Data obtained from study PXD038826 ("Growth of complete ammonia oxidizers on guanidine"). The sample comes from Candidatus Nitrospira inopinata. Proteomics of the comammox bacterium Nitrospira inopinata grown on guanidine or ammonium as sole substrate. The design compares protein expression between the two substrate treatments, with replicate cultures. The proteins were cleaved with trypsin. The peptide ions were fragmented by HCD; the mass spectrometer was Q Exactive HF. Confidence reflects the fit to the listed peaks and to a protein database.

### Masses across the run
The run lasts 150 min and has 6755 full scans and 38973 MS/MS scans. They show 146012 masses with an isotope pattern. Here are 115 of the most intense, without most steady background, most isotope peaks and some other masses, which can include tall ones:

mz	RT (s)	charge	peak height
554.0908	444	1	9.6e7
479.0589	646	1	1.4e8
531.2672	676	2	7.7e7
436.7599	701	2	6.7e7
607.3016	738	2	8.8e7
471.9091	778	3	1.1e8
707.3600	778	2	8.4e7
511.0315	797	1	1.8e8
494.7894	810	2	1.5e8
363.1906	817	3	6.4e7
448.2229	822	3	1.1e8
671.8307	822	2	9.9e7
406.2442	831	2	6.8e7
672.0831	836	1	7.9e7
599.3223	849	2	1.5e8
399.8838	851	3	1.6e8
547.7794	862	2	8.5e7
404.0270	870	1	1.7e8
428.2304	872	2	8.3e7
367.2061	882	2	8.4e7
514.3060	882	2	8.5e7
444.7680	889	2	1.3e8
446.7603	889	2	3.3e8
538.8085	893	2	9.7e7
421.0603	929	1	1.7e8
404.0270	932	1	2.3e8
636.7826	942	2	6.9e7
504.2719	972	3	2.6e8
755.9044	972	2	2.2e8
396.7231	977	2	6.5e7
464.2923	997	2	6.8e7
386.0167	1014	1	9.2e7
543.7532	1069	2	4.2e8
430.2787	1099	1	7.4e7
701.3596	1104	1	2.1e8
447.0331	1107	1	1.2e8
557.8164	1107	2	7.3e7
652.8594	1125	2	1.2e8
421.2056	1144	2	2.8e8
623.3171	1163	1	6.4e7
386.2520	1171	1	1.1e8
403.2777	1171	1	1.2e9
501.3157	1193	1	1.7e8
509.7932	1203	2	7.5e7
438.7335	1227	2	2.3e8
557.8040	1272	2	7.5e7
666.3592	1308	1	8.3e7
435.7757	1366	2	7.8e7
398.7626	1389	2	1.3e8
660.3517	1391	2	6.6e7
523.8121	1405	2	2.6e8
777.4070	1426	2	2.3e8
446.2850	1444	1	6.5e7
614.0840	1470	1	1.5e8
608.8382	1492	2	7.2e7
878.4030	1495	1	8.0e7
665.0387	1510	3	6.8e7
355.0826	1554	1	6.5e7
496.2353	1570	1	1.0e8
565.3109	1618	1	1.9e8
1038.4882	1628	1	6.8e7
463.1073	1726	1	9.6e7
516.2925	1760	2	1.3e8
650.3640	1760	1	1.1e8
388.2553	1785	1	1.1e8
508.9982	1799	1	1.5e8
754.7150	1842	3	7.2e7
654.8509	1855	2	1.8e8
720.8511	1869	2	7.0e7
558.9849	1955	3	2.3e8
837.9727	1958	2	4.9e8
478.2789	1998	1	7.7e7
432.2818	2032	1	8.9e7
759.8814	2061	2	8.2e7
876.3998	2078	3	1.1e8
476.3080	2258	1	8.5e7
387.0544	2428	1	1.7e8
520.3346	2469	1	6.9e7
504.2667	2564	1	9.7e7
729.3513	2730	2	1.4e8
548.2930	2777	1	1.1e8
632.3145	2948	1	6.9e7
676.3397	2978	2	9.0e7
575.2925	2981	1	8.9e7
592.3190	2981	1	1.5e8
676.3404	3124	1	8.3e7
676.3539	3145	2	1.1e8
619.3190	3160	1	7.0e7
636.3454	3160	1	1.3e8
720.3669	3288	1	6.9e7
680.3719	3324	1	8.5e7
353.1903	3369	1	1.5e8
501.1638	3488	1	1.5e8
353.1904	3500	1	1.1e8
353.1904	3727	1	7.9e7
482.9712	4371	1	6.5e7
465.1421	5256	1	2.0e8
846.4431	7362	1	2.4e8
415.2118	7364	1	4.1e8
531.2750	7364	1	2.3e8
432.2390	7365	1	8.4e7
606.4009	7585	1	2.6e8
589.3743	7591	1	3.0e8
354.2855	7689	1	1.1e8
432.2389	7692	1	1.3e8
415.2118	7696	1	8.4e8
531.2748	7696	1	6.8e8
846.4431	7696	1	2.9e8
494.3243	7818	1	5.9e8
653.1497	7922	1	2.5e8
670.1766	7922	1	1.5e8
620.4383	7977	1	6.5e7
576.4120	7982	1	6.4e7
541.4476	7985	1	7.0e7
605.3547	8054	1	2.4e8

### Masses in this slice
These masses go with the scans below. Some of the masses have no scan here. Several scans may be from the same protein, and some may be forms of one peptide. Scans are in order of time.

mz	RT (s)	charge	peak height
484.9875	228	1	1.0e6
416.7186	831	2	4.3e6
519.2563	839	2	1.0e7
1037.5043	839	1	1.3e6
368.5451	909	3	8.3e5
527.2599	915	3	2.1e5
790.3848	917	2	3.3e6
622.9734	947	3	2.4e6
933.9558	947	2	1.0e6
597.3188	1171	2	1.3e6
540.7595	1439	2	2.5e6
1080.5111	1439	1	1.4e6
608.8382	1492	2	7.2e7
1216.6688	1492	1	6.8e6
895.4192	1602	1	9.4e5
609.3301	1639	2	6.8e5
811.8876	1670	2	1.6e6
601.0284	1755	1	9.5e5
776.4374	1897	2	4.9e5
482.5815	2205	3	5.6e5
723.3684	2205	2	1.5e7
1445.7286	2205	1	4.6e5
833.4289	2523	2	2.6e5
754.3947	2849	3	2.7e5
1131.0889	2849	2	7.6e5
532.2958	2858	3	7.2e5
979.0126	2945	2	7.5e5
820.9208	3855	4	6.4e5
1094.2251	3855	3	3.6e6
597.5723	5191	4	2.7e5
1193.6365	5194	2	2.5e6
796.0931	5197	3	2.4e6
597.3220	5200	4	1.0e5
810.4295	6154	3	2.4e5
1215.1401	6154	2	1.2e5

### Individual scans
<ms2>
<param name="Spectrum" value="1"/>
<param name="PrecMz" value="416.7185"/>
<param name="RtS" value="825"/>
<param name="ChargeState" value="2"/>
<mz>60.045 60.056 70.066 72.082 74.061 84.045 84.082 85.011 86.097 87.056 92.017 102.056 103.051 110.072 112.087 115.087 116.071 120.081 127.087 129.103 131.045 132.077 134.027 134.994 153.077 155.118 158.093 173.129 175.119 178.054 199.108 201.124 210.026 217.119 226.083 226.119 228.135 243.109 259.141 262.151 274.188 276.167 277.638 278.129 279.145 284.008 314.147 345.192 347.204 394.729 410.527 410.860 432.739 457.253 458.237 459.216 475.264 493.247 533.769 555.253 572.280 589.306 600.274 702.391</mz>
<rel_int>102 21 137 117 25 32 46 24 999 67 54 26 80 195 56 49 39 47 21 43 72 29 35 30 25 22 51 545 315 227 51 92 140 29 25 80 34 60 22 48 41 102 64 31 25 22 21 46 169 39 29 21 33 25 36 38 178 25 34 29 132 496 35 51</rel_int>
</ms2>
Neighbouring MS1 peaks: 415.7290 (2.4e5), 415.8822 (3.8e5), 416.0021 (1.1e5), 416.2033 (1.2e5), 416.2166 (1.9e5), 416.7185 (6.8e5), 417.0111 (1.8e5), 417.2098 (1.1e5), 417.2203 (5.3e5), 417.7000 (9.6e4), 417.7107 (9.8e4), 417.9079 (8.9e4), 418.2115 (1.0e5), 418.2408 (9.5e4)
Matched peaks: imm S = 60.045; imm T = 74.061; imm Q-NH3 = 84.045; imm L/I = 86.097; imm N = 87.056; a1 = 103.051; imm R-NH3 = 112.087; b1 = 131.045; y1-NH3 = 158.093; y1 = 175.119; b2-H2O = 226.119; int IN = 228.135; int NQ = 243.109; y2-NH3 = 259.141; y2 = 276.167; int NQA = 314.147; y3 = 347.204; y4-H2O = 457.253; y4-NH3 = 458.237; y4 = 475.264; y5-NH3 = 572.280; y5 = 589.306; y6 = 702.391
Suggested sequence: (carb)-SINQATR
Confidence: 90%

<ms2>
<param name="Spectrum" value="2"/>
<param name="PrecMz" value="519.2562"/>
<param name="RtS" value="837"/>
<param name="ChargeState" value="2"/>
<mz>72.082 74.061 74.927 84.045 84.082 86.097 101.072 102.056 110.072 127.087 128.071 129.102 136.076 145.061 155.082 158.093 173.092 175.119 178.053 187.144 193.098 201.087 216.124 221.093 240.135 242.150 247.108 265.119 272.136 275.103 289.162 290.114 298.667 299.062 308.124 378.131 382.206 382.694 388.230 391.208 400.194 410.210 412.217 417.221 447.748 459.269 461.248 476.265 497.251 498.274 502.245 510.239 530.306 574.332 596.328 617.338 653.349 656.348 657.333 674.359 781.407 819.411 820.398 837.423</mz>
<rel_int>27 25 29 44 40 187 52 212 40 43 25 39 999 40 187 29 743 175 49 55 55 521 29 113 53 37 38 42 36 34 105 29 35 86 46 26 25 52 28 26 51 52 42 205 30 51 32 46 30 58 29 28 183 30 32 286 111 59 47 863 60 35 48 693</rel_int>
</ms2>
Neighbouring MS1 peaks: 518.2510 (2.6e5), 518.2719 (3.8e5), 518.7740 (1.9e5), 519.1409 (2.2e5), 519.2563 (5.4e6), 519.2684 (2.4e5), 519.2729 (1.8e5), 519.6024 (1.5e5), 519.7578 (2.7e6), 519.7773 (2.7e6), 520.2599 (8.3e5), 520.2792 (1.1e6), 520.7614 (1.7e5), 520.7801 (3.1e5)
Matched peaks: imm E-H2O = 84.045; imm L/I = 86.097; imm Q = 101.072; imm E = 102.056; imm Y = 136.076; int GS = 145.061; y1-NH3 = 158.093; a2 = 173.092; y1 = 175.119; int YG-CO = 193.098; b2 = 201.087; int YG = 221.093; int LQ = 242.150; y2-NH3 = 272.136; y2 = 289.162; int YGS-H2O = 290.114; int YGS = 308.124; y3-NH3 = 400.194; y7-H2O^2+ = 410.210; y3 = 417.221; y4 = 530.306; y5 = 617.338; y6-H2O = 656.348; y6-NH3 = 657.333; y6 = 674.359; y7-H2O = 819.411; y7-NH3 = 820.398; y7 = 837.423
Suggested sequence: AEYGSLQNR
Confidence: 99%

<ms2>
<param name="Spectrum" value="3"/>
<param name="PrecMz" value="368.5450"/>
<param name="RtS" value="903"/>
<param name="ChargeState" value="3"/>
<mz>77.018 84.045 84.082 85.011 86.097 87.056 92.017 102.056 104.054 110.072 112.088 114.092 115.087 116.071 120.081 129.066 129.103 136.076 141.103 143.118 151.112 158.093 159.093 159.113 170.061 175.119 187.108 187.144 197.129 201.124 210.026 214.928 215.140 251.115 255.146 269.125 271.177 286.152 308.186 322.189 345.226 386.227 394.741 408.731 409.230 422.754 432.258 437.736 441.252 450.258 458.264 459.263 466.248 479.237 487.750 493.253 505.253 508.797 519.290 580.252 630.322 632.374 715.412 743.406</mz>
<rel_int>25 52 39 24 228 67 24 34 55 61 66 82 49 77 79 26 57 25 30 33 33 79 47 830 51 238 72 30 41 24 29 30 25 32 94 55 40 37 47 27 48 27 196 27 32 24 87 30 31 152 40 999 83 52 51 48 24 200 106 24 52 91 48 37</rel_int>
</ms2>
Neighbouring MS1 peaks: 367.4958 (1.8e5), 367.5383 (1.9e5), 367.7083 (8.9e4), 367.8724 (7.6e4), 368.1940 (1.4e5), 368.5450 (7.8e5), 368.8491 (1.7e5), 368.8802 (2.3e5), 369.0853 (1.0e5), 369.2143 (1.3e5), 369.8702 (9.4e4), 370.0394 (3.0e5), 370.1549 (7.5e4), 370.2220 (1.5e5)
Matched peaks: imm E-H2O = 84.045; imm L/I = 86.097; imm E = 102.056; imm R-NH3 = 112.088; y1-NH3 = 158.093; a2 = 159.113; y1 = 175.119; b2 = 187.108; int LS = 201.124; y2-NH3 = 271.177; int ER = 286.152; y3 = 345.226; y7-NH3^2+ = 386.227; y7^2+ = 394.741; y4 = 432.258; y8-H2O^2+ = 450.258; y8^2+ = 459.263; y9^2+ = 508.797; y5 = 519.290; y6 = 632.374
Suggested sequence: SVERLSSGLR
Confidence: 99%

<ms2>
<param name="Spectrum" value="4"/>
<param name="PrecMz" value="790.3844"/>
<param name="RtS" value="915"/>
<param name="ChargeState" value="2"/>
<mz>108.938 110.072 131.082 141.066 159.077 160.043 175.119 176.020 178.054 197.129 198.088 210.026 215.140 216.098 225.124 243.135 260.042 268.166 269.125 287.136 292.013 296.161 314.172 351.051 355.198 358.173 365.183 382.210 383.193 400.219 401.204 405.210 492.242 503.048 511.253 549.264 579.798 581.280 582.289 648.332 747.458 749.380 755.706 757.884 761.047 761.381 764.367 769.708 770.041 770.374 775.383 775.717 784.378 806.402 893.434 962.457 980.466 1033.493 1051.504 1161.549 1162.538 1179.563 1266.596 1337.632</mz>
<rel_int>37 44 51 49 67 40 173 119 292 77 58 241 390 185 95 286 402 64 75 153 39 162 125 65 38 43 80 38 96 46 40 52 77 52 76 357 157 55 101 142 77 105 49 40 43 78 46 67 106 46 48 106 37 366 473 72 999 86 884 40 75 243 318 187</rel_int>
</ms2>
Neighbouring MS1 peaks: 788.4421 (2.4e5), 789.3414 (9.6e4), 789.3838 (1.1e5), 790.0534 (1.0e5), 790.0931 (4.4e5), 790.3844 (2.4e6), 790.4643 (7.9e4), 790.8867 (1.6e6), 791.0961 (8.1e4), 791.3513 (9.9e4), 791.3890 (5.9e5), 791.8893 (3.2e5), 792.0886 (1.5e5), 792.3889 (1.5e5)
Matched peaks: int AS-CO = 131.082; int AS-H2O = 141.066; int AS = 159.077; y1 = 175.119; int SQ-H2O = 198.088; a2 = 215.140; int SQ = 216.098; b2-H2O = 225.124; b2 = 243.135; y2-NH3 = 287.136; b3-H2O = 296.161; b3 = 314.172; int ASQA = 358.173; b4-H2O = 383.193; int LASQ = 400.219; b4 = 401.204; y3 = 405.210; y4 = 492.242; b5-H2O = 511.253; y5 = 549.264; y12-H2O^2+ = 581.280; b6-H2O = 582.289; y6 = 648.332; y7 = 749.380; y8 = 806.402; y9 = 893.434; y10-H2O = 962.457; y10 = 980.466; y11-H2O = 1033.493; y11 = 1051.504; y12-H2O = 1161.549; y12-NH3 = 1162.538; y12 = 1179.563; y13 = 1266.596; y14 = 1337.632
Suggested sequence: ELASQASSGTVGSTER
Confidence: 99%

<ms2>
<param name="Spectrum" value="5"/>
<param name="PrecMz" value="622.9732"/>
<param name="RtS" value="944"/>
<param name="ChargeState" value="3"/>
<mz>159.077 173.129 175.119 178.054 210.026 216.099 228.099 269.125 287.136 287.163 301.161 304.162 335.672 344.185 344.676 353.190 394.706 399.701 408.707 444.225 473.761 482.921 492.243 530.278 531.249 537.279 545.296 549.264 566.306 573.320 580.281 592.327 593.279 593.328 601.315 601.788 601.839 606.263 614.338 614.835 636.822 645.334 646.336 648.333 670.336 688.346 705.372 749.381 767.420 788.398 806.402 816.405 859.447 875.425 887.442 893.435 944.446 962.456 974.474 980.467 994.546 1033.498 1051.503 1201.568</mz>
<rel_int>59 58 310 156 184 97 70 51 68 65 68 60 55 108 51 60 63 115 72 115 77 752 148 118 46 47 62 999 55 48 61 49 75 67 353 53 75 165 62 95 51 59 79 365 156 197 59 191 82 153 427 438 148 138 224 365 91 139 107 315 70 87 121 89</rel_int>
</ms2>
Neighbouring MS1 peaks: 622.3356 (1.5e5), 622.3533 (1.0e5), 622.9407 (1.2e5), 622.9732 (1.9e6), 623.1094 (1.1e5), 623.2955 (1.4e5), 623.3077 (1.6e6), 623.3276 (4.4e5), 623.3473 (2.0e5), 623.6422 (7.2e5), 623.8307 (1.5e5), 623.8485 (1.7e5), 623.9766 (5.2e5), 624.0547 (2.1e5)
Relative to scan 4, this peptide measures about 287.14 Da heavier. Shared peaks include scan 4's y4, y5, y6, y7, y8, y9, y10 and y11. Shifted by that mass: that scan's b2 to 530.278 (b4 here), b3 to 601.315 (b5 here), b4 to 688.346 (b6 here).
Matched peaks: int AS = 159.077; y1 = 175.119; int SQ = 216.099; y2-NH3 = 287.136; b5^2+ = 301.161; y2 = 304.162; b6-H2O^2+ = 335.672; b6^2+ = 344.676; b7-H2O^2+ = 399.701; b7^2+ = 408.707; b8^2+ = 444.225; y4 = 492.243; b4 = 530.278; y5 = 549.264; a5 = 573.320; b5 = 601.315; y6 = 648.333; b6-H2O = 670.336; b6 = 688.346; y7 = 749.381; y8-H2O = 788.398; y8 = 806.402; b7 = 816.405; a8 = 859.447; y9-H2O = 875.425; b8 = 887.442; y9 = 893.435; y10-H2O = 962.456; b9 = 974.474; y10 = 980.467; y11-H2O = 1033.498; y11 = 1051.503; b12-H2O = 1201.568
Suggested sequence: MRELASQASSGTVGSTER
Confidence: 99%

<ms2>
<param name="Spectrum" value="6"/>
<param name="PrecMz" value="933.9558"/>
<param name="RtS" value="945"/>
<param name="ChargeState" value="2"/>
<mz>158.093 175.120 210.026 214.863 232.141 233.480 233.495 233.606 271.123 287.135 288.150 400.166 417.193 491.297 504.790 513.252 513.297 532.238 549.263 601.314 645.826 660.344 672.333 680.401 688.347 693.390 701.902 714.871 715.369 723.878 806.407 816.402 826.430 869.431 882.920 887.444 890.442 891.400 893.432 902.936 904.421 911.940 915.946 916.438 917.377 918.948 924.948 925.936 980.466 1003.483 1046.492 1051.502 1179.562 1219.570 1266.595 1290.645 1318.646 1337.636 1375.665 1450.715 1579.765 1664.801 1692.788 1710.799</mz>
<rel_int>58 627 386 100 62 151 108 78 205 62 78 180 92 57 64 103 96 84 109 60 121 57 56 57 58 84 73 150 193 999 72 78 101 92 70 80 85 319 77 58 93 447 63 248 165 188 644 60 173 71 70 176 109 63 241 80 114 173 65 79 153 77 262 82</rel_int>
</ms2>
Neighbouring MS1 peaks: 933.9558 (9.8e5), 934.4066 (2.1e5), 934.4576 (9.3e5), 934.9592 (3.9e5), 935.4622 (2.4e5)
The same neutral mass as scan 5, in a different charge state and at about the same time. Recurring here: scan 5's b7, b8, y1, y5, y8, y9, y10 and y11.
Matched peaks: y1-NH3 = 158.093; y1 = 175.120; b2-NH3 = 271.123; y2-NH3 = 287.135; b2 = 288.150; b3-NH3 = 400.166; b3 = 417.193; b4-NH3 = 513.252; y5-NH3 = 532.238; y5 = 549.263; b5 = 601.314; b6 = 688.347; y8 = 806.407; b7 = 816.402; b8-H2O = 869.431; b8 = 887.444; y9 = 893.432; p-H2O^2+ = 924.948; y10 = 980.466; y11 = 1051.502; y12 = 1179.562; b12 = 1219.570; y13 = 1266.595; a13 = 1290.645; b13 = 1318.646; y14 = 1337.636; b14 = 1375.665; y15 = 1450.715; y16 = 1579.765; a17 = 1664.801; b17 = 1692.788
Suggested sequence: MRELASQASSGTVGSTER
Confidence: 99%

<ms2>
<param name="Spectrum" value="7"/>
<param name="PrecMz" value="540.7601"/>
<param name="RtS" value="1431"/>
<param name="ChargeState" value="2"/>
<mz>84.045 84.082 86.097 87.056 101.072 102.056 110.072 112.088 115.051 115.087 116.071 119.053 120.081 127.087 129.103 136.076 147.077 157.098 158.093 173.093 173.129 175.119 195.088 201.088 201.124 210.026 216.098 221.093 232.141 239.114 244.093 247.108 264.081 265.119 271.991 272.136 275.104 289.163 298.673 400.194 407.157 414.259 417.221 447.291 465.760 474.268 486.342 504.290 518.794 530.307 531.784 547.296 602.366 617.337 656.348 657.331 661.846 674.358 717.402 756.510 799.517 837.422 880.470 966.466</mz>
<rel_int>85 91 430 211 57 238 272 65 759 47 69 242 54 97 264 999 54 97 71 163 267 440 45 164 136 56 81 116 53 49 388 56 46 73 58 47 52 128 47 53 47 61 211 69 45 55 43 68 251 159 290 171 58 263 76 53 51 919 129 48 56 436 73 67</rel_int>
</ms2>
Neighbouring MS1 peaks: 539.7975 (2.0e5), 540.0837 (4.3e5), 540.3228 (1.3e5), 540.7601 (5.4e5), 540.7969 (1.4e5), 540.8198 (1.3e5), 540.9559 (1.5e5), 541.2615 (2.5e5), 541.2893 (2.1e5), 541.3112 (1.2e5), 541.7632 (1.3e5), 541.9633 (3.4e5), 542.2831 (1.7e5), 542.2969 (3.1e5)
Compared with scan 2, the neutral mass is about 43.01 Da heavier. The peaks in common include that scan's y1, y2, y3, y4, y5, y6 and y7. Shifted by that mass: scan 2's b2 to 244.093.
Matched peaks: imm E-H2O = 84.045; imm L/I = 86.097; a1 = 87.056; imm Q = 101.072; imm E = 102.056; imm R-NH3 = 112.088; b1 = 115.051; imm Y = 136.076; y1-NH3 = 158.093; int SL-CO = 173.129; y1 = 175.119; int SL = 201.124; a2 = 216.098; int YG = 221.093; b2 = 244.093; y2-NH3 = 272.136; y2 = 289.163; y3-NH3 = 400.194; b3 = 407.157; y3 = 417.221; y4 = 530.307; y5 = 617.337; y6-H2O = 656.348; y6-NH3 = 657.331; y6 = 674.358; y7 = 837.422; y8 = 966.466
Suggested sequence: (carb)-AEYGSLQNR
Confidence: 90%

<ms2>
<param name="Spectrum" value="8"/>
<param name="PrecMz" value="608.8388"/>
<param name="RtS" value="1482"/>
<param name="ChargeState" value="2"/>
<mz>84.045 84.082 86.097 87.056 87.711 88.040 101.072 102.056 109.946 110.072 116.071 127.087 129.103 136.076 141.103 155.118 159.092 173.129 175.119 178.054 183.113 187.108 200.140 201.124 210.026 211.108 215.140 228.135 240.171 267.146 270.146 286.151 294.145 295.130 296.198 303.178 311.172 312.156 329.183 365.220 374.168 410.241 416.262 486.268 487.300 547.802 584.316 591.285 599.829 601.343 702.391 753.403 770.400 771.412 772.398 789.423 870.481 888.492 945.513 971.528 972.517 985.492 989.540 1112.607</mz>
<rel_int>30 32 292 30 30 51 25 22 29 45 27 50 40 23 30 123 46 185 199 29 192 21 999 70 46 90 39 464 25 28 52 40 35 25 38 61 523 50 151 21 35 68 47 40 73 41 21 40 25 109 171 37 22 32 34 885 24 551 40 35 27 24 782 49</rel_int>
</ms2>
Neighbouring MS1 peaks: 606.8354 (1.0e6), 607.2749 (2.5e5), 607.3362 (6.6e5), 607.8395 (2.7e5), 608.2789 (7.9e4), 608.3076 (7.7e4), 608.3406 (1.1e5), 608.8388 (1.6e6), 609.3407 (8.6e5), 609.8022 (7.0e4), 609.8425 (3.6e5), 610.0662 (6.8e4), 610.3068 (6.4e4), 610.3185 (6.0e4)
Matched peaks: imm Q-NH3 = 84.045; imm L/I = 86.097; a1 = 87.056; imm Q = 101.072; int TV-CO = 173.129; y1 = 175.119; int TV-H2O = 183.113; int VS = 187.108; a2 = 200.140; int TV = 201.124; b2-NH3 = 211.108; int LT = 215.140; b2 = 228.135; y2-NH3 = 286.151; y2 = 303.178; b3-H2O = 311.172; b3-NH3 = 312.156; b3 = 329.183; int STNA = 374.168; b4-H2O = 410.241; y3 = 416.262; y9-H2O^2+ = 486.268; y4 = 487.300; y5-NH3 = 584.316; p-H2O^2+ = 599.829; y5 = 601.343; y6 = 702.391; y7-H2O = 771.412; y7-NH3 = 772.398; y7 = 789.423; y8-H2O = 870.481; y8 = 888.492; y9-H2O = 971.528; y9-NH3 = 972.517; y9 = 989.540
Suggested sequence: NLTVSTNALQR
Confidence: 99%

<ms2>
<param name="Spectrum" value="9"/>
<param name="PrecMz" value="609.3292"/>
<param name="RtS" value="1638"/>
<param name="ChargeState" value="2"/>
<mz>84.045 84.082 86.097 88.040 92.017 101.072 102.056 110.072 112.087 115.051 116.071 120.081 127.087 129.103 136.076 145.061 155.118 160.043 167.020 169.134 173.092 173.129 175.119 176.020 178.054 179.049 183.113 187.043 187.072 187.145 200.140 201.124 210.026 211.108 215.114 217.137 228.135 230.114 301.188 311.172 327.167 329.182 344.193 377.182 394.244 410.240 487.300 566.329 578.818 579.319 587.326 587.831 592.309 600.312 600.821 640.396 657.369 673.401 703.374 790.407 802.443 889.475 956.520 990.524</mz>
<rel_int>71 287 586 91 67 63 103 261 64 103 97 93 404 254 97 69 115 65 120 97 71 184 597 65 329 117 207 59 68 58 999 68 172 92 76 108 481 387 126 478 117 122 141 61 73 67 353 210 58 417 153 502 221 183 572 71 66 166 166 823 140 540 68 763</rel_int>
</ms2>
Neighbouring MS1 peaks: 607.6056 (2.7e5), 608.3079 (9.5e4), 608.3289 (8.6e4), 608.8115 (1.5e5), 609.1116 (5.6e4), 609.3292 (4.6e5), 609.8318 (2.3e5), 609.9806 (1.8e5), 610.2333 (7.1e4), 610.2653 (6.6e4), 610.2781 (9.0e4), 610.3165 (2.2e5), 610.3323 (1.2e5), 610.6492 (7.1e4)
Compared with scan 8, this peptide measures about 0.98 Da heavier. Recurring here: that scan's b2, b3, y1 and y4. Shifted by that mass: scan 8's y6 to 703.374, y7 to 790.407, y8 to 889.475, y9 to 990.524.
Matched peaks: imm Q-NH3 = 84.045; imm L/I = 86.097; imm Q = 101.072; imm R-NH3 = 112.087; int TV-CO = 173.129; y1 = 175.119; int TV-H2O = 183.113; int N(deam)A = 187.072; a2 = 200.140; int TV = 201.124; b2-NH3 = 211.108; b2 = 228.135; a3 = 301.188; b3-H2O = 311.172; b3 = 329.182; b4-H2O = 410.240; y4 = 487.300; p-NH3^2+ = 600.821; y6 = 703.374; y7 = 790.407; y8 = 889.475; y9 = 990.524
Suggested sequence: NLTVSTN(deam)ALQR
Confidence: 98%

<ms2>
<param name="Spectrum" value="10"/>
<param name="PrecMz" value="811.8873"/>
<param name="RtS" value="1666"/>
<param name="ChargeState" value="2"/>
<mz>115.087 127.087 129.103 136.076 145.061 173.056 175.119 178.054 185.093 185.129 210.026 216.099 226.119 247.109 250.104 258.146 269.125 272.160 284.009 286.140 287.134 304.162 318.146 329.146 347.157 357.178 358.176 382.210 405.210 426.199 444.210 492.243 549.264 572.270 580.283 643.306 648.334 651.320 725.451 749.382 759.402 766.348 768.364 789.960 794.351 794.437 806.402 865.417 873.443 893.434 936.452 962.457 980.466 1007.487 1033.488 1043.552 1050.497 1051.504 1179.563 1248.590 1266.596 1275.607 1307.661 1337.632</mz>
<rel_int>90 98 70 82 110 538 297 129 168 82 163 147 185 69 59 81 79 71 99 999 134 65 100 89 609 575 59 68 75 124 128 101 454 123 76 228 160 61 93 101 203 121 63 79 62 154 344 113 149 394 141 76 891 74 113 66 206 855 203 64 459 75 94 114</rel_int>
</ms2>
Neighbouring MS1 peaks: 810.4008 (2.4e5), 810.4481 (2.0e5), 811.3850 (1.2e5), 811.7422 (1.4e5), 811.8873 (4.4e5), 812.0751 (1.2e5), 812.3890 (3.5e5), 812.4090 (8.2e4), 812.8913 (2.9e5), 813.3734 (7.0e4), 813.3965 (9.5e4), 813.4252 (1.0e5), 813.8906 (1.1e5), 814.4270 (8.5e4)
Against scan 4, this peptide measures about 43.01 Da heavier. Recurring here: that scan's y7, y8, y9, y10, y11, y12, y13 and y14. Moved by the same mass: that scan's b2 to 286.140, b3 to 357.178, b4 to 444.210.
Matched peaks: a1 = 145.061; b1 = 173.056; y1 = 175.119; int LA = 185.129; int SQ = 216.099; a2 = 258.146; int LAS = 272.160; b2 = 286.140; y2-NH3 = 287.134; y2 = 304.162; b3 = 357.178; y3 = 405.210; b4-H2O = 426.199; b4 = 444.210; y4 = 492.243; y5 = 549.264; b5 = 572.270; b6 = 643.306; y6 = 648.334; y7 = 749.382; y8 = 806.402; y9 = 893.434; y10-H2O = 962.457; y10 = 980.466; y11-H2O = 1033.488; y11 = 1051.504; y12 = 1179.563; y13-H2O = 1248.590; y13 = 1266.596; y14 = 1337.632
Suggested sequence: (carb)-ELASQASSGTVGSTER
Confidence: 90%

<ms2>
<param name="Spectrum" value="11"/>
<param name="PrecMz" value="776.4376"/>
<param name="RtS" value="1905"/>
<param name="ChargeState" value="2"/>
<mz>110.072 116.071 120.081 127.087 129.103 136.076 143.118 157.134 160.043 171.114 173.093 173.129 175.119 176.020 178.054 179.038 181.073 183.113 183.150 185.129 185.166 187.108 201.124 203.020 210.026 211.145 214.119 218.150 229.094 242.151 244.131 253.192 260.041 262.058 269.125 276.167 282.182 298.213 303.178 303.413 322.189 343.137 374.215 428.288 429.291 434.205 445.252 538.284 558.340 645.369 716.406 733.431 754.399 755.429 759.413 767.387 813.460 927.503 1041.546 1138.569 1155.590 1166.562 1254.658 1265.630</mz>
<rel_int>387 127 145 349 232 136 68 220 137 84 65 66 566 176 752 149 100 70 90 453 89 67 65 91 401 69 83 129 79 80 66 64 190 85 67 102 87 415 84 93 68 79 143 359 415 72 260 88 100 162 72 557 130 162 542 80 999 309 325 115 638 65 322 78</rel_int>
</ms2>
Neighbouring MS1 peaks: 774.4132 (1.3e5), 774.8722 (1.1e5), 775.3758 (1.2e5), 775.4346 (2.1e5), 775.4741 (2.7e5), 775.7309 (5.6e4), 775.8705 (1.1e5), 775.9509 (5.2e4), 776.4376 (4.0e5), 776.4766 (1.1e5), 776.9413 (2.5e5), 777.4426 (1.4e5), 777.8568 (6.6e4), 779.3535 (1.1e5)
Matched peaks: a2 = 157.134; int SI-CO = 173.129; y1 = 175.119; int SI-H2O = 183.113; b2 = 185.129; int SI = 201.124; int VN = 214.119; int NN = 229.094; b3 = 298.213; y2 = 303.178; int NNN = 343.137; y3 = 374.215; y4 = 445.252; y5 = 558.340; y6 = 645.369; y7 = 716.406; y8 = 813.460; y9 = 927.503; y10 = 1041.546; y11-NH3 = 1138.569; y11 = 1155.590; y12 = 1254.658
Suggested sequence: ALIVNNNPASIAAQR
Confidence: 99%

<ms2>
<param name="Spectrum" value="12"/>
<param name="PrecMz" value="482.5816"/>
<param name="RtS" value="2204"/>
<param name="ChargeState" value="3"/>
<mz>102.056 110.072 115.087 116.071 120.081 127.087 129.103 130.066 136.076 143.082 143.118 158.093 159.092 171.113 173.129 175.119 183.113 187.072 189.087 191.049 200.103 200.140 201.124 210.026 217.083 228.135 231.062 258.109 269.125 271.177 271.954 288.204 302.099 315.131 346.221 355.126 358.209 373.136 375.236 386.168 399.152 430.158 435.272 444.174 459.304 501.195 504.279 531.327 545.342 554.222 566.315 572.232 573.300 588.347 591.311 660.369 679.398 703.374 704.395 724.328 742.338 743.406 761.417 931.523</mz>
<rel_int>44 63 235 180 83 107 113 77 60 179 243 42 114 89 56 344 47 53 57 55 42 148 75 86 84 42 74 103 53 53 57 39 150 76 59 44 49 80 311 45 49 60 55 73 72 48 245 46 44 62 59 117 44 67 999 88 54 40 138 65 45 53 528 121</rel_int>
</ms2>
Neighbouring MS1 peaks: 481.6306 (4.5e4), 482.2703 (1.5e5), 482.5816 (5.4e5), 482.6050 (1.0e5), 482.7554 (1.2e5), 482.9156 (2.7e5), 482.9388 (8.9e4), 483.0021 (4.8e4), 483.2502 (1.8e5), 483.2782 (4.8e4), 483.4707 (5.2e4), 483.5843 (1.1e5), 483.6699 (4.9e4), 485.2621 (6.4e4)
Matched peaks: imm E = 102.056; a2 = 115.087; b2 = 143.082; int GL-CO = 143.118; y1-NH3 = 158.093; int GL = 171.113; int LS-CO = 173.129; y1 = 175.119; int LS-H2O = 183.113; int AD = 187.072; int SE-CO = 189.087; int AAG = 200.103; int LS = 201.124; int SE = 217.083; int GLG = 228.135; int DD = 231.062; b3 = 258.109; y2-NH3 = 271.177; y2 = 288.204; int ADD = 302.099; int DAAG = 315.131; b4-H2O = 355.126; y3-NH3 = 358.209; b4 = 373.136; y3 = 375.236; b5 = 444.174; y4 = 504.279; b7-H2O = 554.222; b7 = 572.232; y5-H2O = 573.300; y5 = 591.311; y6 = 704.395; b9-H2O = 724.328; b9 = 742.338; y7-H2O = 743.406; y7 = 761.417; y9 = 931.523
Suggested sequence: AADDAAGLGLSESLR
Confidence: 99%

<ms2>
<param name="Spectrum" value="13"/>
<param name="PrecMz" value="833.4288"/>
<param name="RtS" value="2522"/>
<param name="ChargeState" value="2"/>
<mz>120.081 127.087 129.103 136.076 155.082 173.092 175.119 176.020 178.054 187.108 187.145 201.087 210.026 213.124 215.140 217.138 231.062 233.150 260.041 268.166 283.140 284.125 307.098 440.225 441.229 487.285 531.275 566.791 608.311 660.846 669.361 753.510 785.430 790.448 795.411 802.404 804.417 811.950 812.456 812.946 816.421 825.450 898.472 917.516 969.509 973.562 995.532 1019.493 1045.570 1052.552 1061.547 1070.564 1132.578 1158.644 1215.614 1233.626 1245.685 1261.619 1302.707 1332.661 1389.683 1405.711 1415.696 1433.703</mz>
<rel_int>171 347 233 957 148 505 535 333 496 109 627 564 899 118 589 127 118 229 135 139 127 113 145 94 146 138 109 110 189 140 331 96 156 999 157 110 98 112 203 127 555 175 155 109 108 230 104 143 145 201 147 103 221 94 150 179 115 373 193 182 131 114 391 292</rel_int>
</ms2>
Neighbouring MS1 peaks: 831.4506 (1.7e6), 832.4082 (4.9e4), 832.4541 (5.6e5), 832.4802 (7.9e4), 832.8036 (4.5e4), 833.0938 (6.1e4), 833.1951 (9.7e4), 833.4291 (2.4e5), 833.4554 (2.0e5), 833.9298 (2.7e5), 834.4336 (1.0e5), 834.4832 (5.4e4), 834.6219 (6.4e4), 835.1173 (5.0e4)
Against scan 2, this peptide measures about 628.35 Da heavier. Shared peaks include that scan's b2. Moved by the same mass: scan 2's y2 to 917.516 (y8 here), y3 to 1045.570 (y9 here), y4 to 1158.644 (y10 here), y5 to 1245.685 (y11 here), y6 to 1302.707 (y12 here).
Matched peaks: imm Y = 136.076; a2 = 173.092; b2 = 201.087; y2-H2O = 215.140; y2 = 233.150; b10^2+ = 566.791; y8 = 917.516; b9 = 1019.493; y9 = 1045.570; b10 = 1132.578; y10 = 1158.644; a11 = 1233.626; y11 = 1245.685; b11 = 1261.619; y12 = 1302.707; b12 = 1332.661; a13 = 1405.711; b13-H2O = 1415.696; b13 = 1433.703
Suggested sequence: AEYGSLQNRLEATIT
Confidence: 99%

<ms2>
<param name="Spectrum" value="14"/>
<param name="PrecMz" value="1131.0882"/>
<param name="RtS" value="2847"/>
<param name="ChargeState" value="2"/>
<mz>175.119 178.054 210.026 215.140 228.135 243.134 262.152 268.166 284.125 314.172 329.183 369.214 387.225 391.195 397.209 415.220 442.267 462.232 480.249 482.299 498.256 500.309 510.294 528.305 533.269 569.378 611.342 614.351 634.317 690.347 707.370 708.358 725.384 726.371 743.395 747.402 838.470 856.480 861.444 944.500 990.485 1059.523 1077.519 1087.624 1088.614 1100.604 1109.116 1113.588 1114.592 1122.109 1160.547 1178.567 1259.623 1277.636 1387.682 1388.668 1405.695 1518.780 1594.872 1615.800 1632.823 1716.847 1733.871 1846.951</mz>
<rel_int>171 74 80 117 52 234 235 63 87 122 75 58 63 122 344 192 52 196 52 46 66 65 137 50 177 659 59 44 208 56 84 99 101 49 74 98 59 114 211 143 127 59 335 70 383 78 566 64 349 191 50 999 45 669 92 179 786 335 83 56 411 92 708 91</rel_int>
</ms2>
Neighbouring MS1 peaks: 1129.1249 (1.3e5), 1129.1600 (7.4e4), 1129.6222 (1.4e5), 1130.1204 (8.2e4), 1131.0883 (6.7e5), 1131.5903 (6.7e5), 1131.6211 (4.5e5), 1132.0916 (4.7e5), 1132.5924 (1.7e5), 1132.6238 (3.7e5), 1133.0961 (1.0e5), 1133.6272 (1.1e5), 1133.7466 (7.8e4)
Matched peaks: y1 = 175.119; a2 = 215.140; int NL = 228.135; b2 = 243.134; y2 = 262.152; b3 = 314.172; int ITN = 329.183; a4 = 387.225; y3 = 391.195; b4-H2O = 397.209; b4 = 415.220; int ITNL = 442.267; y4 = 462.232; a5 = 500.309; b5-H2O = 510.294; b5 = 528.305; y5 = 533.269; b6-H2O = 611.342; y6 = 634.317; b7-H2O = 725.384; b7-NH3 = 726.371; b7 = 743.395; y7 = 747.402; b8-H2O = 838.470; b8 = 856.480; y8 = 861.444; y9 = 990.485; y10 = 1077.519; y11-H2O = 1160.547; y11 = 1178.567; y12-H2O = 1259.623; y12 = 1277.636; y13-H2O = 1387.682; y13-NH3 = 1388.668; y13 = 1405.695; y14 = 1518.780; y15-NH3 = 1615.800; y15 = 1632.823; y16-NH3 = 1716.847; y16 = 1733.871; y17 = 1846.951
Suggested sequence: LEATITNLQVTSENLTAAESR
Confidence: 99%

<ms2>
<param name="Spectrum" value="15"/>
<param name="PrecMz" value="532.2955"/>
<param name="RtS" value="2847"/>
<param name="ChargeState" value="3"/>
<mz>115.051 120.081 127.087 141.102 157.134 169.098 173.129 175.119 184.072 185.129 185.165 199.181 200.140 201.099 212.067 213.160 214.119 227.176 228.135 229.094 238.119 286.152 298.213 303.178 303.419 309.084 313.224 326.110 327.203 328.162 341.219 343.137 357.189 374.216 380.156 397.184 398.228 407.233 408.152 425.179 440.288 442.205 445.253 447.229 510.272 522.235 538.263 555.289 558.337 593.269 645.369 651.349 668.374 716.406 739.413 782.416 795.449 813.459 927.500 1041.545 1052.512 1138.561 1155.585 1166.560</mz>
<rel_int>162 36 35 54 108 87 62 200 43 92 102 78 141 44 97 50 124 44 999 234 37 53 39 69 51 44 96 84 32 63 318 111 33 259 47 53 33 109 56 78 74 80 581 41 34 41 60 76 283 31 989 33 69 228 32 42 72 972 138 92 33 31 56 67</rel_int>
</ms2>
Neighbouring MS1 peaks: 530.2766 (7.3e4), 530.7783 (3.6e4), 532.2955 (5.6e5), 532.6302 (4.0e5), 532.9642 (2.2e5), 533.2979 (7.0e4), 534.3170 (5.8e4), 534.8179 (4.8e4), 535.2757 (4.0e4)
Against scan 11, the neutral mass is about 43.00 Da heavier. Shared peaks include scan 11's y4, y5, y6, y7, y8, y9, y10 and y11. Moved by the same mass: scan 11's b2 to 228.135, b3 to 341.219.
Matched peaks: b1 = 115.051; int PA-CO = 141.102; int IA-CO = 157.134; int PA = 169.098; y1 = 175.119; int IA = 185.129; int IV-CO = 185.165; int LI-CO = 199.181; a2 = 200.140; int NN-CO = 201.099; int IV = 213.160; int VN = 214.119; int LI = 227.176; b2 = 228.135; int NN = 229.094; y2-NH3 = 286.152; y2 = 303.178; a3 = 313.224; int IVN = 327.203; int VNN = 328.162; b3 = 341.219; int NNN = 343.137; y3-NH3 = 357.189; y3 = 374.216; int NNPA = 397.184; y8-H2O^2+ = 398.228; y8^2+ = 407.233; b4 = 440.288; int VNNN = 442.205; y4 = 445.253; y5 = 558.337; y6 = 645.369; b6-NH3 = 651.349; b6 = 668.374; y7 = 716.406; b7 = 782.416; y8-H2O = 795.449; y8 = 813.459; y9 = 927.500; y10 = 1041.545; y11-NH3 = 1138.561; y11 = 1155.585
Suggested sequence: (carb)-ALIVNNNPASIAAQR
Confidence: 85%

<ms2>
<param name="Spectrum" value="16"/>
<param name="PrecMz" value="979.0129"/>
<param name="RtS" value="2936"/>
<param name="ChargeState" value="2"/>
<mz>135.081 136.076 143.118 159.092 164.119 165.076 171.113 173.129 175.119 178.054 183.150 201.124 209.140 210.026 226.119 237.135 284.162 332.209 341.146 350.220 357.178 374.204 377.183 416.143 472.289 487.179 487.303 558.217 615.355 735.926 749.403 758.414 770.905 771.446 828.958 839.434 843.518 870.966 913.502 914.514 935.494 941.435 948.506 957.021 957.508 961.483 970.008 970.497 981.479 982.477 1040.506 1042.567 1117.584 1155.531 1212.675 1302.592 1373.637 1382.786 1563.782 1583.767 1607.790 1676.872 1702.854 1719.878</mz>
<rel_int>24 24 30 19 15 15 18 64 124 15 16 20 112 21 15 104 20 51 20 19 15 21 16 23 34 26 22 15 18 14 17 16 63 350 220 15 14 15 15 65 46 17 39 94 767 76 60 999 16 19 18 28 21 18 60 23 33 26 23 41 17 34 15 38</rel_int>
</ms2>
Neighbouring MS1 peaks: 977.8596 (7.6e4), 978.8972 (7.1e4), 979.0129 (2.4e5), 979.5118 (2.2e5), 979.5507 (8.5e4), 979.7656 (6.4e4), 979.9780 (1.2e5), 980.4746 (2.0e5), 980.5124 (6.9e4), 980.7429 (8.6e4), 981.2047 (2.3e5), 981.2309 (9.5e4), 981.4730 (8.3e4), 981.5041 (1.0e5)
Matched peaks: int GL-CO = 143.118; int GL = 171.113; int LS-CO = 173.129; y1 = 175.119; int LS = 201.124; b4 = 416.143; b5 = 487.179; y4 = 487.303; b6 = 558.217; y11^2+ = 615.355; y14^2+ = 735.926; y15^2+ = 771.446; y16^2+ = 828.958; y7 = 843.518; p-H2O^2+ = 970.008; p-NH3^2+ = 970.497; y9-NH3 = 1042.567; y11-NH3 = 1212.675; y13-NH3 = 1382.786
Suggested sequence: (carb)-AADDAAGLGLSESLRAQIR
Confidence: 35%

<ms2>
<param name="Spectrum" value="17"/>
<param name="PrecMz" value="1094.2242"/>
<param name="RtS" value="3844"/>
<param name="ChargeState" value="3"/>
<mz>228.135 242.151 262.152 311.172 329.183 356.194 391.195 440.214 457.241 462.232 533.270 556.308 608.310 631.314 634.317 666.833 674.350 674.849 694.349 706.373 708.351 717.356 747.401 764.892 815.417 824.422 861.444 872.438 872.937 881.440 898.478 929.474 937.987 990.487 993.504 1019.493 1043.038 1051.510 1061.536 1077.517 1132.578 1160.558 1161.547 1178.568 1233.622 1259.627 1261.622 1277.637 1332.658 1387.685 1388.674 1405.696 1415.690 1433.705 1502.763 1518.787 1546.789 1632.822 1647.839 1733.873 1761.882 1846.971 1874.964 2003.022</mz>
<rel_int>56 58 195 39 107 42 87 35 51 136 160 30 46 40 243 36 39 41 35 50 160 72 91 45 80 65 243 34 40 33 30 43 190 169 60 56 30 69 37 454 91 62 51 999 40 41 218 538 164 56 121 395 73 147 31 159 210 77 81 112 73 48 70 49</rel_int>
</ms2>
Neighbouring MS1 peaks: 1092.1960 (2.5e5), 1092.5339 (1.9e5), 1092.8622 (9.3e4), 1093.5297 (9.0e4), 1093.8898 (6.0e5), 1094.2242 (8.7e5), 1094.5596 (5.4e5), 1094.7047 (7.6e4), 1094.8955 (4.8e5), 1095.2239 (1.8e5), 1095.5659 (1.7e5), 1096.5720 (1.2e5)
Matched peaks: int NL = 228.135; int LQ = 242.151; y2 = 262.152; int SLQ-H2O = 311.172; int SLQ = 329.183; int LQN = 356.194; y3 = 391.195; int TNLQ = 457.241; y4 = 462.232; y5 = 533.270; b11^2+ = 631.314; y6 = 634.317; b12^2+ = 666.833; y13-H2O^2+ = 694.349; b13-H2O^2+ = 708.351; b13^2+ = 717.356; y7 = 747.401; b14-H2O^2+ = 764.892; b15-H2O^2+ = 815.417; b15^2+ = 824.422; y8 = 861.444; b16-H2O^2+ = 872.438; b16-NH3^2+ = 872.937; b16^2+ = 881.440; b17-NH3^2+ = 929.474; b17^2+ = 937.987; y9 = 990.487; b18-NH3^2+ = 993.504; b9 = 1019.493; b19-NH3^2+ = 1043.038; y10 = 1077.517; b10 = 1132.578; y11-H2O = 1160.558; y11-NH3 = 1161.547; y11 = 1178.568; a11 = 1233.622; y12-H2O = 1259.627; b11 = 1261.622; y12 = 1277.637; b12 = 1332.658; y13-H2O = 1387.685; y13-NH3 = 1388.674; y13 = 1405.696; b13-H2O = 1415.690; b13 = 1433.705; y14 = 1518.787; b14 = 1546.789; y15 = 1632.822; b15 = 1647.839; y16 = 1733.873; b16 = 1761.882; y17 = 1846.971; b17 = 1874.964; b18 = 2003.022
Suggested sequence: AEYGSLQNRLEATITNLQVTSENLTAAESR selected as M+1
Confidence: 99%

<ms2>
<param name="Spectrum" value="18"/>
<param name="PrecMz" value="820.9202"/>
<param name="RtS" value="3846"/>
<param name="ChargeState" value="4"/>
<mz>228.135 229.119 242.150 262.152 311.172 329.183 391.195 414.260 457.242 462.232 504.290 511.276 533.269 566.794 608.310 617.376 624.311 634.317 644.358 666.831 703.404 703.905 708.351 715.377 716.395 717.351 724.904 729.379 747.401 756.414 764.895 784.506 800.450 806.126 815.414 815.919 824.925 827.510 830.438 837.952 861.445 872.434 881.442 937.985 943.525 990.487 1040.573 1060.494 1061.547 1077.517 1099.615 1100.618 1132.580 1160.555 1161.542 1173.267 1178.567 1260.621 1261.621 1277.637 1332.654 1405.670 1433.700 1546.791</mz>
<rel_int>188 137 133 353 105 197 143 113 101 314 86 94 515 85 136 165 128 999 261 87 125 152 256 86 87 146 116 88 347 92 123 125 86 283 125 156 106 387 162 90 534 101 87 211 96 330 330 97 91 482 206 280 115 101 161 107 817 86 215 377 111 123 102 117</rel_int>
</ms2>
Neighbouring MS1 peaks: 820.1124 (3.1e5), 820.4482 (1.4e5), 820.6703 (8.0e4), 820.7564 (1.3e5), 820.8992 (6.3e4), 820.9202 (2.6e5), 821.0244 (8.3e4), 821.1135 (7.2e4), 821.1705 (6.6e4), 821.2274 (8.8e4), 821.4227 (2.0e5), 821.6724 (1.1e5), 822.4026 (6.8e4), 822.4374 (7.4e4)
Matched peaks: int NL = 228.135; int LQ = 242.150; y2 = 262.152; int SLQ-H2O = 311.172; int SLQ = 329.183; y3 = 391.195; int TNLQ = 457.242; y4 = 462.232; y5 = 533.269; b10^2+ = 566.794; y6 = 634.317; b12^2+ = 666.831; b13-H2O^2+ = 708.351; b13^2+ = 717.351; y7 = 747.401; b14-H2O^2+ = 764.895; b15-H2O^2+ = 815.414; b15-H2O^2+ isotope = 815.919; y8 = 861.445; b16-H2O^2+ = 872.434; b16^2+ = 881.442; b17^2+ = 937.985; y9 = 990.487; y10-NH3 = 1060.494; y10 = 1077.517; b10 = 1132.580; y11-H2O = 1160.555; y11-NH3 = 1161.542; y11 = 1178.567; b11 = 1261.621; y12 = 1277.637; b12 = 1332.654; b13 = 1433.700; b14 = 1546.791
Suggested sequence: AEYGSLQNRLEATITNLQVTSENLTAAESR selected as M+1
Confidence: 99%

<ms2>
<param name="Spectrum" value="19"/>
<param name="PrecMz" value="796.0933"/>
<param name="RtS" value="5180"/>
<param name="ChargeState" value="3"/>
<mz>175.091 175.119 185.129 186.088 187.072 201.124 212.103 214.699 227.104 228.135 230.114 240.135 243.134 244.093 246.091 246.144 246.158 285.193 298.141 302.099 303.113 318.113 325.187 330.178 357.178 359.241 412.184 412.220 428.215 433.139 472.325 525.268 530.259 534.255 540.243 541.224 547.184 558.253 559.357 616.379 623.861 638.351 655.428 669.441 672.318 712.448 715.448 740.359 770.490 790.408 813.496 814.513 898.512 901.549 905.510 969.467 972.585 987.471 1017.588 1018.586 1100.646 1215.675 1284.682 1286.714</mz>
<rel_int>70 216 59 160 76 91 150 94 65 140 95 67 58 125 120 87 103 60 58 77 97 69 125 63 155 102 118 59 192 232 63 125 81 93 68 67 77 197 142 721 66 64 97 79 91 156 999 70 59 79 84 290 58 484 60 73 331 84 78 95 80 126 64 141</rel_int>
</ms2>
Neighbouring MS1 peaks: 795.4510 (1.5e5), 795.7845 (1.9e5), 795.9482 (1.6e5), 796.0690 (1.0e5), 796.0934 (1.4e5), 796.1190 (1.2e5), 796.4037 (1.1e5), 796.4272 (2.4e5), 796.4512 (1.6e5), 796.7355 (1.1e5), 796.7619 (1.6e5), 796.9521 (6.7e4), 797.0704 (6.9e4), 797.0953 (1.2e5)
Matched peaks: y1 = 175.119; int IA = 185.129; b2 = 186.088; int AD = 187.072; int IS = 201.124; int TQ-H2O = 212.103; int TQ = 230.114; int ADG = 244.093; y2 = 246.158; int IADG = 357.178; y3 = 359.241; int QIAD = 428.215; y4 = 472.325; a6 = 530.259; b6-H2O = 540.243; b6-NH3 = 541.224; b6 = 558.253; y5 = 559.357; y6 = 616.379; y7 = 715.448; b8-H2O = 740.359; y8 = 814.513; y9 = 901.549; b10-H2O = 969.467; y10 = 972.585; b10 = 987.471; y12 = 1100.646; y13 = 1215.675; y14 = 1286.714
Suggested sequence: NASDGISLTQIADGAASVVGSLLAR
Confidence: 99%

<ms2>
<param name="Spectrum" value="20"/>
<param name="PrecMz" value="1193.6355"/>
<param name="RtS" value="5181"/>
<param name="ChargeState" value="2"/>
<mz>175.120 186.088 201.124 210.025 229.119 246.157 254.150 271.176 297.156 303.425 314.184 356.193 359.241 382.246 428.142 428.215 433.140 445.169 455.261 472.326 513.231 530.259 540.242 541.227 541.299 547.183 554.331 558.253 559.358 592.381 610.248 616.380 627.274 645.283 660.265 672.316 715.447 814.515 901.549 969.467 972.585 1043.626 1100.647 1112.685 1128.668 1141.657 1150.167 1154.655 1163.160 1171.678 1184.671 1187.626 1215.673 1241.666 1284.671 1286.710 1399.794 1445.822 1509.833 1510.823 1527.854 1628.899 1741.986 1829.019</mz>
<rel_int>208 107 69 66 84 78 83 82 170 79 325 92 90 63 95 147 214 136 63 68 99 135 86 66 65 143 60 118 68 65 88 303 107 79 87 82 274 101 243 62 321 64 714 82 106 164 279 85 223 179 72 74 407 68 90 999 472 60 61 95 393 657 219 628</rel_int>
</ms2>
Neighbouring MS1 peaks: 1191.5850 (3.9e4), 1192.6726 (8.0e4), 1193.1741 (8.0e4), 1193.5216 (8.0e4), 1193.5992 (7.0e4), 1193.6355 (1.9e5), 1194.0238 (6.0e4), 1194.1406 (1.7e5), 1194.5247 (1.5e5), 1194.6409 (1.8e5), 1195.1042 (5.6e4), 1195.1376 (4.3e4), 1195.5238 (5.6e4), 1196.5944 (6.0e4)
The same neutral mass as scan 19, in a different charge state and at about the same time. Recurring here: that scan's y6, y7, y8, y9, y10, y12, y13 and y14.
Matched peaks: y1 = 175.120; b2 = 186.088; int IS = 201.124; y2 = 246.157; y3 = 359.241; b5-NH3 = 428.142; int QIAD = 428.215; b5 = 445.169; y4 = 472.326; a6 = 530.259; b6-H2O = 540.242; b6-NH3 = 541.227; b6 = 558.253; y5 = 559.358; y6 = 616.380; b7-H2O = 627.274; b7 = 645.283; y7 = 715.447; y8 = 814.515; y9 = 901.549; b10-H2O = 969.467; y10 = 972.585; y11 = 1043.626; y12 = 1100.647; y13 = 1215.673; y14 = 1286.710; y15 = 1399.794; y16-H2O = 1509.833; y16-NH3 = 1510.823; y16 = 1527.854; y17 = 1628.899; y18 = 1741.986; y19 = 1829.019
Suggested sequence: NASDGISLTQIADGAASVVGSLLAR
Confidence: 99%

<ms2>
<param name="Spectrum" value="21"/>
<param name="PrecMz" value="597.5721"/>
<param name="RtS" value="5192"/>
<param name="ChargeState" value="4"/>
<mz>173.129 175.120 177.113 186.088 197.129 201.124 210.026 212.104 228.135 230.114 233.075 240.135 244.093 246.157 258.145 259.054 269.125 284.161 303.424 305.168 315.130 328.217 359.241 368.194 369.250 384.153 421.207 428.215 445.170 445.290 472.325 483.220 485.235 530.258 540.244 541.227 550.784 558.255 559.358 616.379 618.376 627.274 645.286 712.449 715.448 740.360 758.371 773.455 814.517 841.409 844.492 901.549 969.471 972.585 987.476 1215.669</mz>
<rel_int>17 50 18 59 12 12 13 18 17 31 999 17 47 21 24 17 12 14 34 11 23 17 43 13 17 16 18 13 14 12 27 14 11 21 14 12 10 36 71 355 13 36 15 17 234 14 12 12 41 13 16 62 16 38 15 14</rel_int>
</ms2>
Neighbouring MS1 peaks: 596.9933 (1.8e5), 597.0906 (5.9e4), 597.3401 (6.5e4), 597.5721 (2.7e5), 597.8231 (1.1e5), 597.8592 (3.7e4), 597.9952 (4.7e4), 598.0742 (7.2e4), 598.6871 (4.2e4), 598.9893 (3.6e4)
Matched peaks: int IS-CO = 173.129; y1 = 175.120; b2 = 186.088; int IS = 201.124; int TQ-H2O = 212.104; int TQ = 230.114; int GIS-H2O = 240.135; int ADG = 244.093; y2 = 246.157; int GIS = 258.145; int ADGA = 315.130; y3 = 359.241; int QIAD = 428.215; b5 = 445.170; y4 = 472.325; a6 = 530.258; b6-H2O = 540.244; b6-NH3 = 541.227; b6 = 558.255; y5 = 559.358; y6 = 616.379; b7-H2O = 627.274; b7 = 645.286; y7 = 715.448; b8-H2O = 740.360; b8 = 758.371; y8 = 814.517; b9-H2O = 841.409; y9 = 901.549; b10-H2O = 969.471; y10 = 972.585; b10 = 987.476; y13 = 1215.669
Suggested sequence: NASDGISLTQIADGAASVVGSLLAR selected as M+1
Confidence: 99%

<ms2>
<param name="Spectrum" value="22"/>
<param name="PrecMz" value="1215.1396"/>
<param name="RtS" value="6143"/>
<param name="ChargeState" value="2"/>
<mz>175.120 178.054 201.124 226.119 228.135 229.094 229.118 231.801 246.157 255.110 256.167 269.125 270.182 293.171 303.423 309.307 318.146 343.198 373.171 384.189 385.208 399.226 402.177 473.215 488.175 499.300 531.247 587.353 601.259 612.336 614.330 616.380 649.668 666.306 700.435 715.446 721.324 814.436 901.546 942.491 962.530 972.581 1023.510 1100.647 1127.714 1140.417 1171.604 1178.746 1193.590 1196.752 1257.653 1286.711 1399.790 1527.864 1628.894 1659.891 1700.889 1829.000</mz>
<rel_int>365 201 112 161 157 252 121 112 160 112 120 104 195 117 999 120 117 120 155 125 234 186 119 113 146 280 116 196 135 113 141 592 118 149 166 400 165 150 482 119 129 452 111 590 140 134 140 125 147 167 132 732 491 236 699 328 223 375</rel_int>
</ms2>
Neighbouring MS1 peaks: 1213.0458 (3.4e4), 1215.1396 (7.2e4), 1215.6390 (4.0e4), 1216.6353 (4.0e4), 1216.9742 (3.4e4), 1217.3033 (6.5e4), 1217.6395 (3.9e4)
Against scan 19, the neutral mass is about 43.01 Da heavier. Recurring here: scan 19's y1, y2, y6, y7, y9, y10, y12 and y14. Shifted by that mass: that scan's b2 to 229.094, b6 to 601.259.
Matched peaks: y1 = 175.120; int IS = 201.124; b2 = 229.094; y2 = 246.157; int VVG = 256.167; int LTQ = 343.198; int SDGI = 373.171; b5 = 488.175; b6 = 601.259; y6 = 616.380; y7 = 715.446; y9 = 901.546; y10 = 972.581; y12 = 1100.647; y14 = 1286.711; y15 = 1399.790; y16 = 1527.864; y17 = 1628.894; y19 = 1829.000
Suggested sequence: (carb)-NASDGISLTQIADGAASVVGSLLAR
Confidence: 55%

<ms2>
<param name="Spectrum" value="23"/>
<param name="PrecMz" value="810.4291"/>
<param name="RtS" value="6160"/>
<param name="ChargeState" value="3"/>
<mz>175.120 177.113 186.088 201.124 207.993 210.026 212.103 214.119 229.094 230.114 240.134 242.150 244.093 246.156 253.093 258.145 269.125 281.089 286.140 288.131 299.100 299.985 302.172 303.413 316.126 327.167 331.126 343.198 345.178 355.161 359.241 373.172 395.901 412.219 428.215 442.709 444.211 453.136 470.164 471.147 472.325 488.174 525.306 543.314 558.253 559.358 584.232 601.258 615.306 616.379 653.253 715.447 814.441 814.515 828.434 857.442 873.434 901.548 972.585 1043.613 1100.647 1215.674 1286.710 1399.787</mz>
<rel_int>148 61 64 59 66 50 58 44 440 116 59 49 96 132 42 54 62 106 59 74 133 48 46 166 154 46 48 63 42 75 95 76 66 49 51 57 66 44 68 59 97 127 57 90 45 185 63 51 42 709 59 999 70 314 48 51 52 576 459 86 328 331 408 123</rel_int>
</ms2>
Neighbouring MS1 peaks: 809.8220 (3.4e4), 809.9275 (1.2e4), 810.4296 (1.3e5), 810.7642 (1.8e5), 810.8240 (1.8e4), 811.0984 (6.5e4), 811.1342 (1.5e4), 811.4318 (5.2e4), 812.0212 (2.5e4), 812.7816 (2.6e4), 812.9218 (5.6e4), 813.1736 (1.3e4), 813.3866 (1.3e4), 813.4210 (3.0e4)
Against scan 19, this peptide measures about 43.01 Da heavier. Recurring here: that scan's y6, y7, y8, y9, y10, y12, y13 and y14. Moved by the same mass: that scan's b2 to 229.094, b6 to 601.258.
Matched peaks: y1 = 175.120; int IS = 201.124; int TQ-H2O = 212.103; b2 = 229.094; int TQ = 230.114; int GIS-H2O = 240.134; int QI = 242.150; int ADG = 244.093; y2 = 246.156; int GIS = 258.145; int DGI = 286.140; a3 = 288.131; b3-NH3 = 299.100; int SLT = 302.172; b3 = 316.126; int ASDG = 331.126; int LTQ = 343.198; y3 = 359.241; int SDGI = 373.172; int QIAD = 428.215; b5-H2O = 470.164; b5-NH3 = 471.147; y4 = 472.325; b5 = 488.174; y5 = 559.358; b6-NH3 = 584.232; b6 = 601.258; y6 = 616.379; y7 = 715.447; y8 = 814.515; y9 = 901.548; y10 = 972.585; y11 = 1043.613; y12 = 1100.647; y13 = 1215.674; y14 = 1286.710; y15 = 1399.787
Suggested sequence: (carb)-NASDGISLTQIADGAASVVGSLLAR
Confidence: 80%

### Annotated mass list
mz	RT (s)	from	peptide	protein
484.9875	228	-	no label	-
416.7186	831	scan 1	(carb)-SINQATR	hag
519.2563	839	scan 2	AEYGSLQNR	hag
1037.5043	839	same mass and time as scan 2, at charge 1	AEYGSLQNR	hag
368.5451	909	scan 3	SVERLSSGLR	hag
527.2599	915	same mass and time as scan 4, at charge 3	ELASQASSGTVGSTER	hag
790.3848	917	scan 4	ELASQASSGTVGSTER	hag
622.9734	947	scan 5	MRELASQASSGTVGSTER	hag
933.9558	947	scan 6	MRELASQASSGTVGSTER	hag
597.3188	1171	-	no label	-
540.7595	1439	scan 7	(carb)-AEYGSLQNR	hag
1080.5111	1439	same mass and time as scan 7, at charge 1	(carb)-AEYGSLQNR	hag
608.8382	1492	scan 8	NLTVSTNALQR	hag
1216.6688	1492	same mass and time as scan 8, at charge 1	NLTVSTNALQR	hag
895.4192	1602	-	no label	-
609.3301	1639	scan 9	NLTVSTN(deam)ALQR	hag
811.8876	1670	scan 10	(carb)-ELASQASSGTVGSTER	hag
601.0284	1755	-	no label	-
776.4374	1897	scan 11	ALIVNNNPASIAAQR	hag
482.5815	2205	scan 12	AADDAAGLGLSESLR	hag
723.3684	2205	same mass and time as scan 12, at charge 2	AADDAAGLGLSESLR	hag
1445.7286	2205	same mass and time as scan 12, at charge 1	AADDAAGLGLSESLR	hag
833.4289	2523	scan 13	AEYGSLQNRLEATIT	hag
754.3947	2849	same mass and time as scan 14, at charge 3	LEATITNLQVTSENLTAAESR	hag
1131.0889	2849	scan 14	LEATITNLQVTSENLTAAESR	hag
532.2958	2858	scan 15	(carb)-ALIVNNNPASIAAQR	hag
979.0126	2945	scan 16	(carb)-AADDAAGLGLSESLRAQIR (only a guess)	hag, if the peptide is right
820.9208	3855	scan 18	AEYGSLQNRLEATITNLQVTSENLTAAESR selected as M+1	hag
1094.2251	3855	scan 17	AEYGSLQNRLEATITNLQVTSENLTAAESR selected as M+1	hag
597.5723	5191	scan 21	NASDGISLTQIADGAASVVGSLLAR selected as M+1	hag
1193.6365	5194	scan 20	NASDGISLTQIADGAASVVGSLLAR	hag
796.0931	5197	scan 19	NASDGISLTQIADGAASVVGSLLAR	hag
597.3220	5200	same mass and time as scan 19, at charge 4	NASDGISLTQIADGAASVVGSLLAR	hag
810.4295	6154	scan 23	(carb)-NASDGISLTQIADGAASVVGSLLAR (uncertain)	hag, if the peptide is right
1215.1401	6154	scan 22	(carb)-NASDGISLTQIADGAASVVGSLLAR (uncertain)	hag, if the peptide is right

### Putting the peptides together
- Scans 1, 2, 3, 4, 5, 6, 7, 8, 9, 10, 11, 12, 13, 14, 15, 17, 18, 19, 20 and 21: 12 peptides of Flagellin (hag, A0A0S4KVJ2, Candidatus Nitrospira). These scans cover residues 2-37, 41-55, 60-109 and 203-232 of its 275 residues. Scans 16, 22 and 23 may belong here too.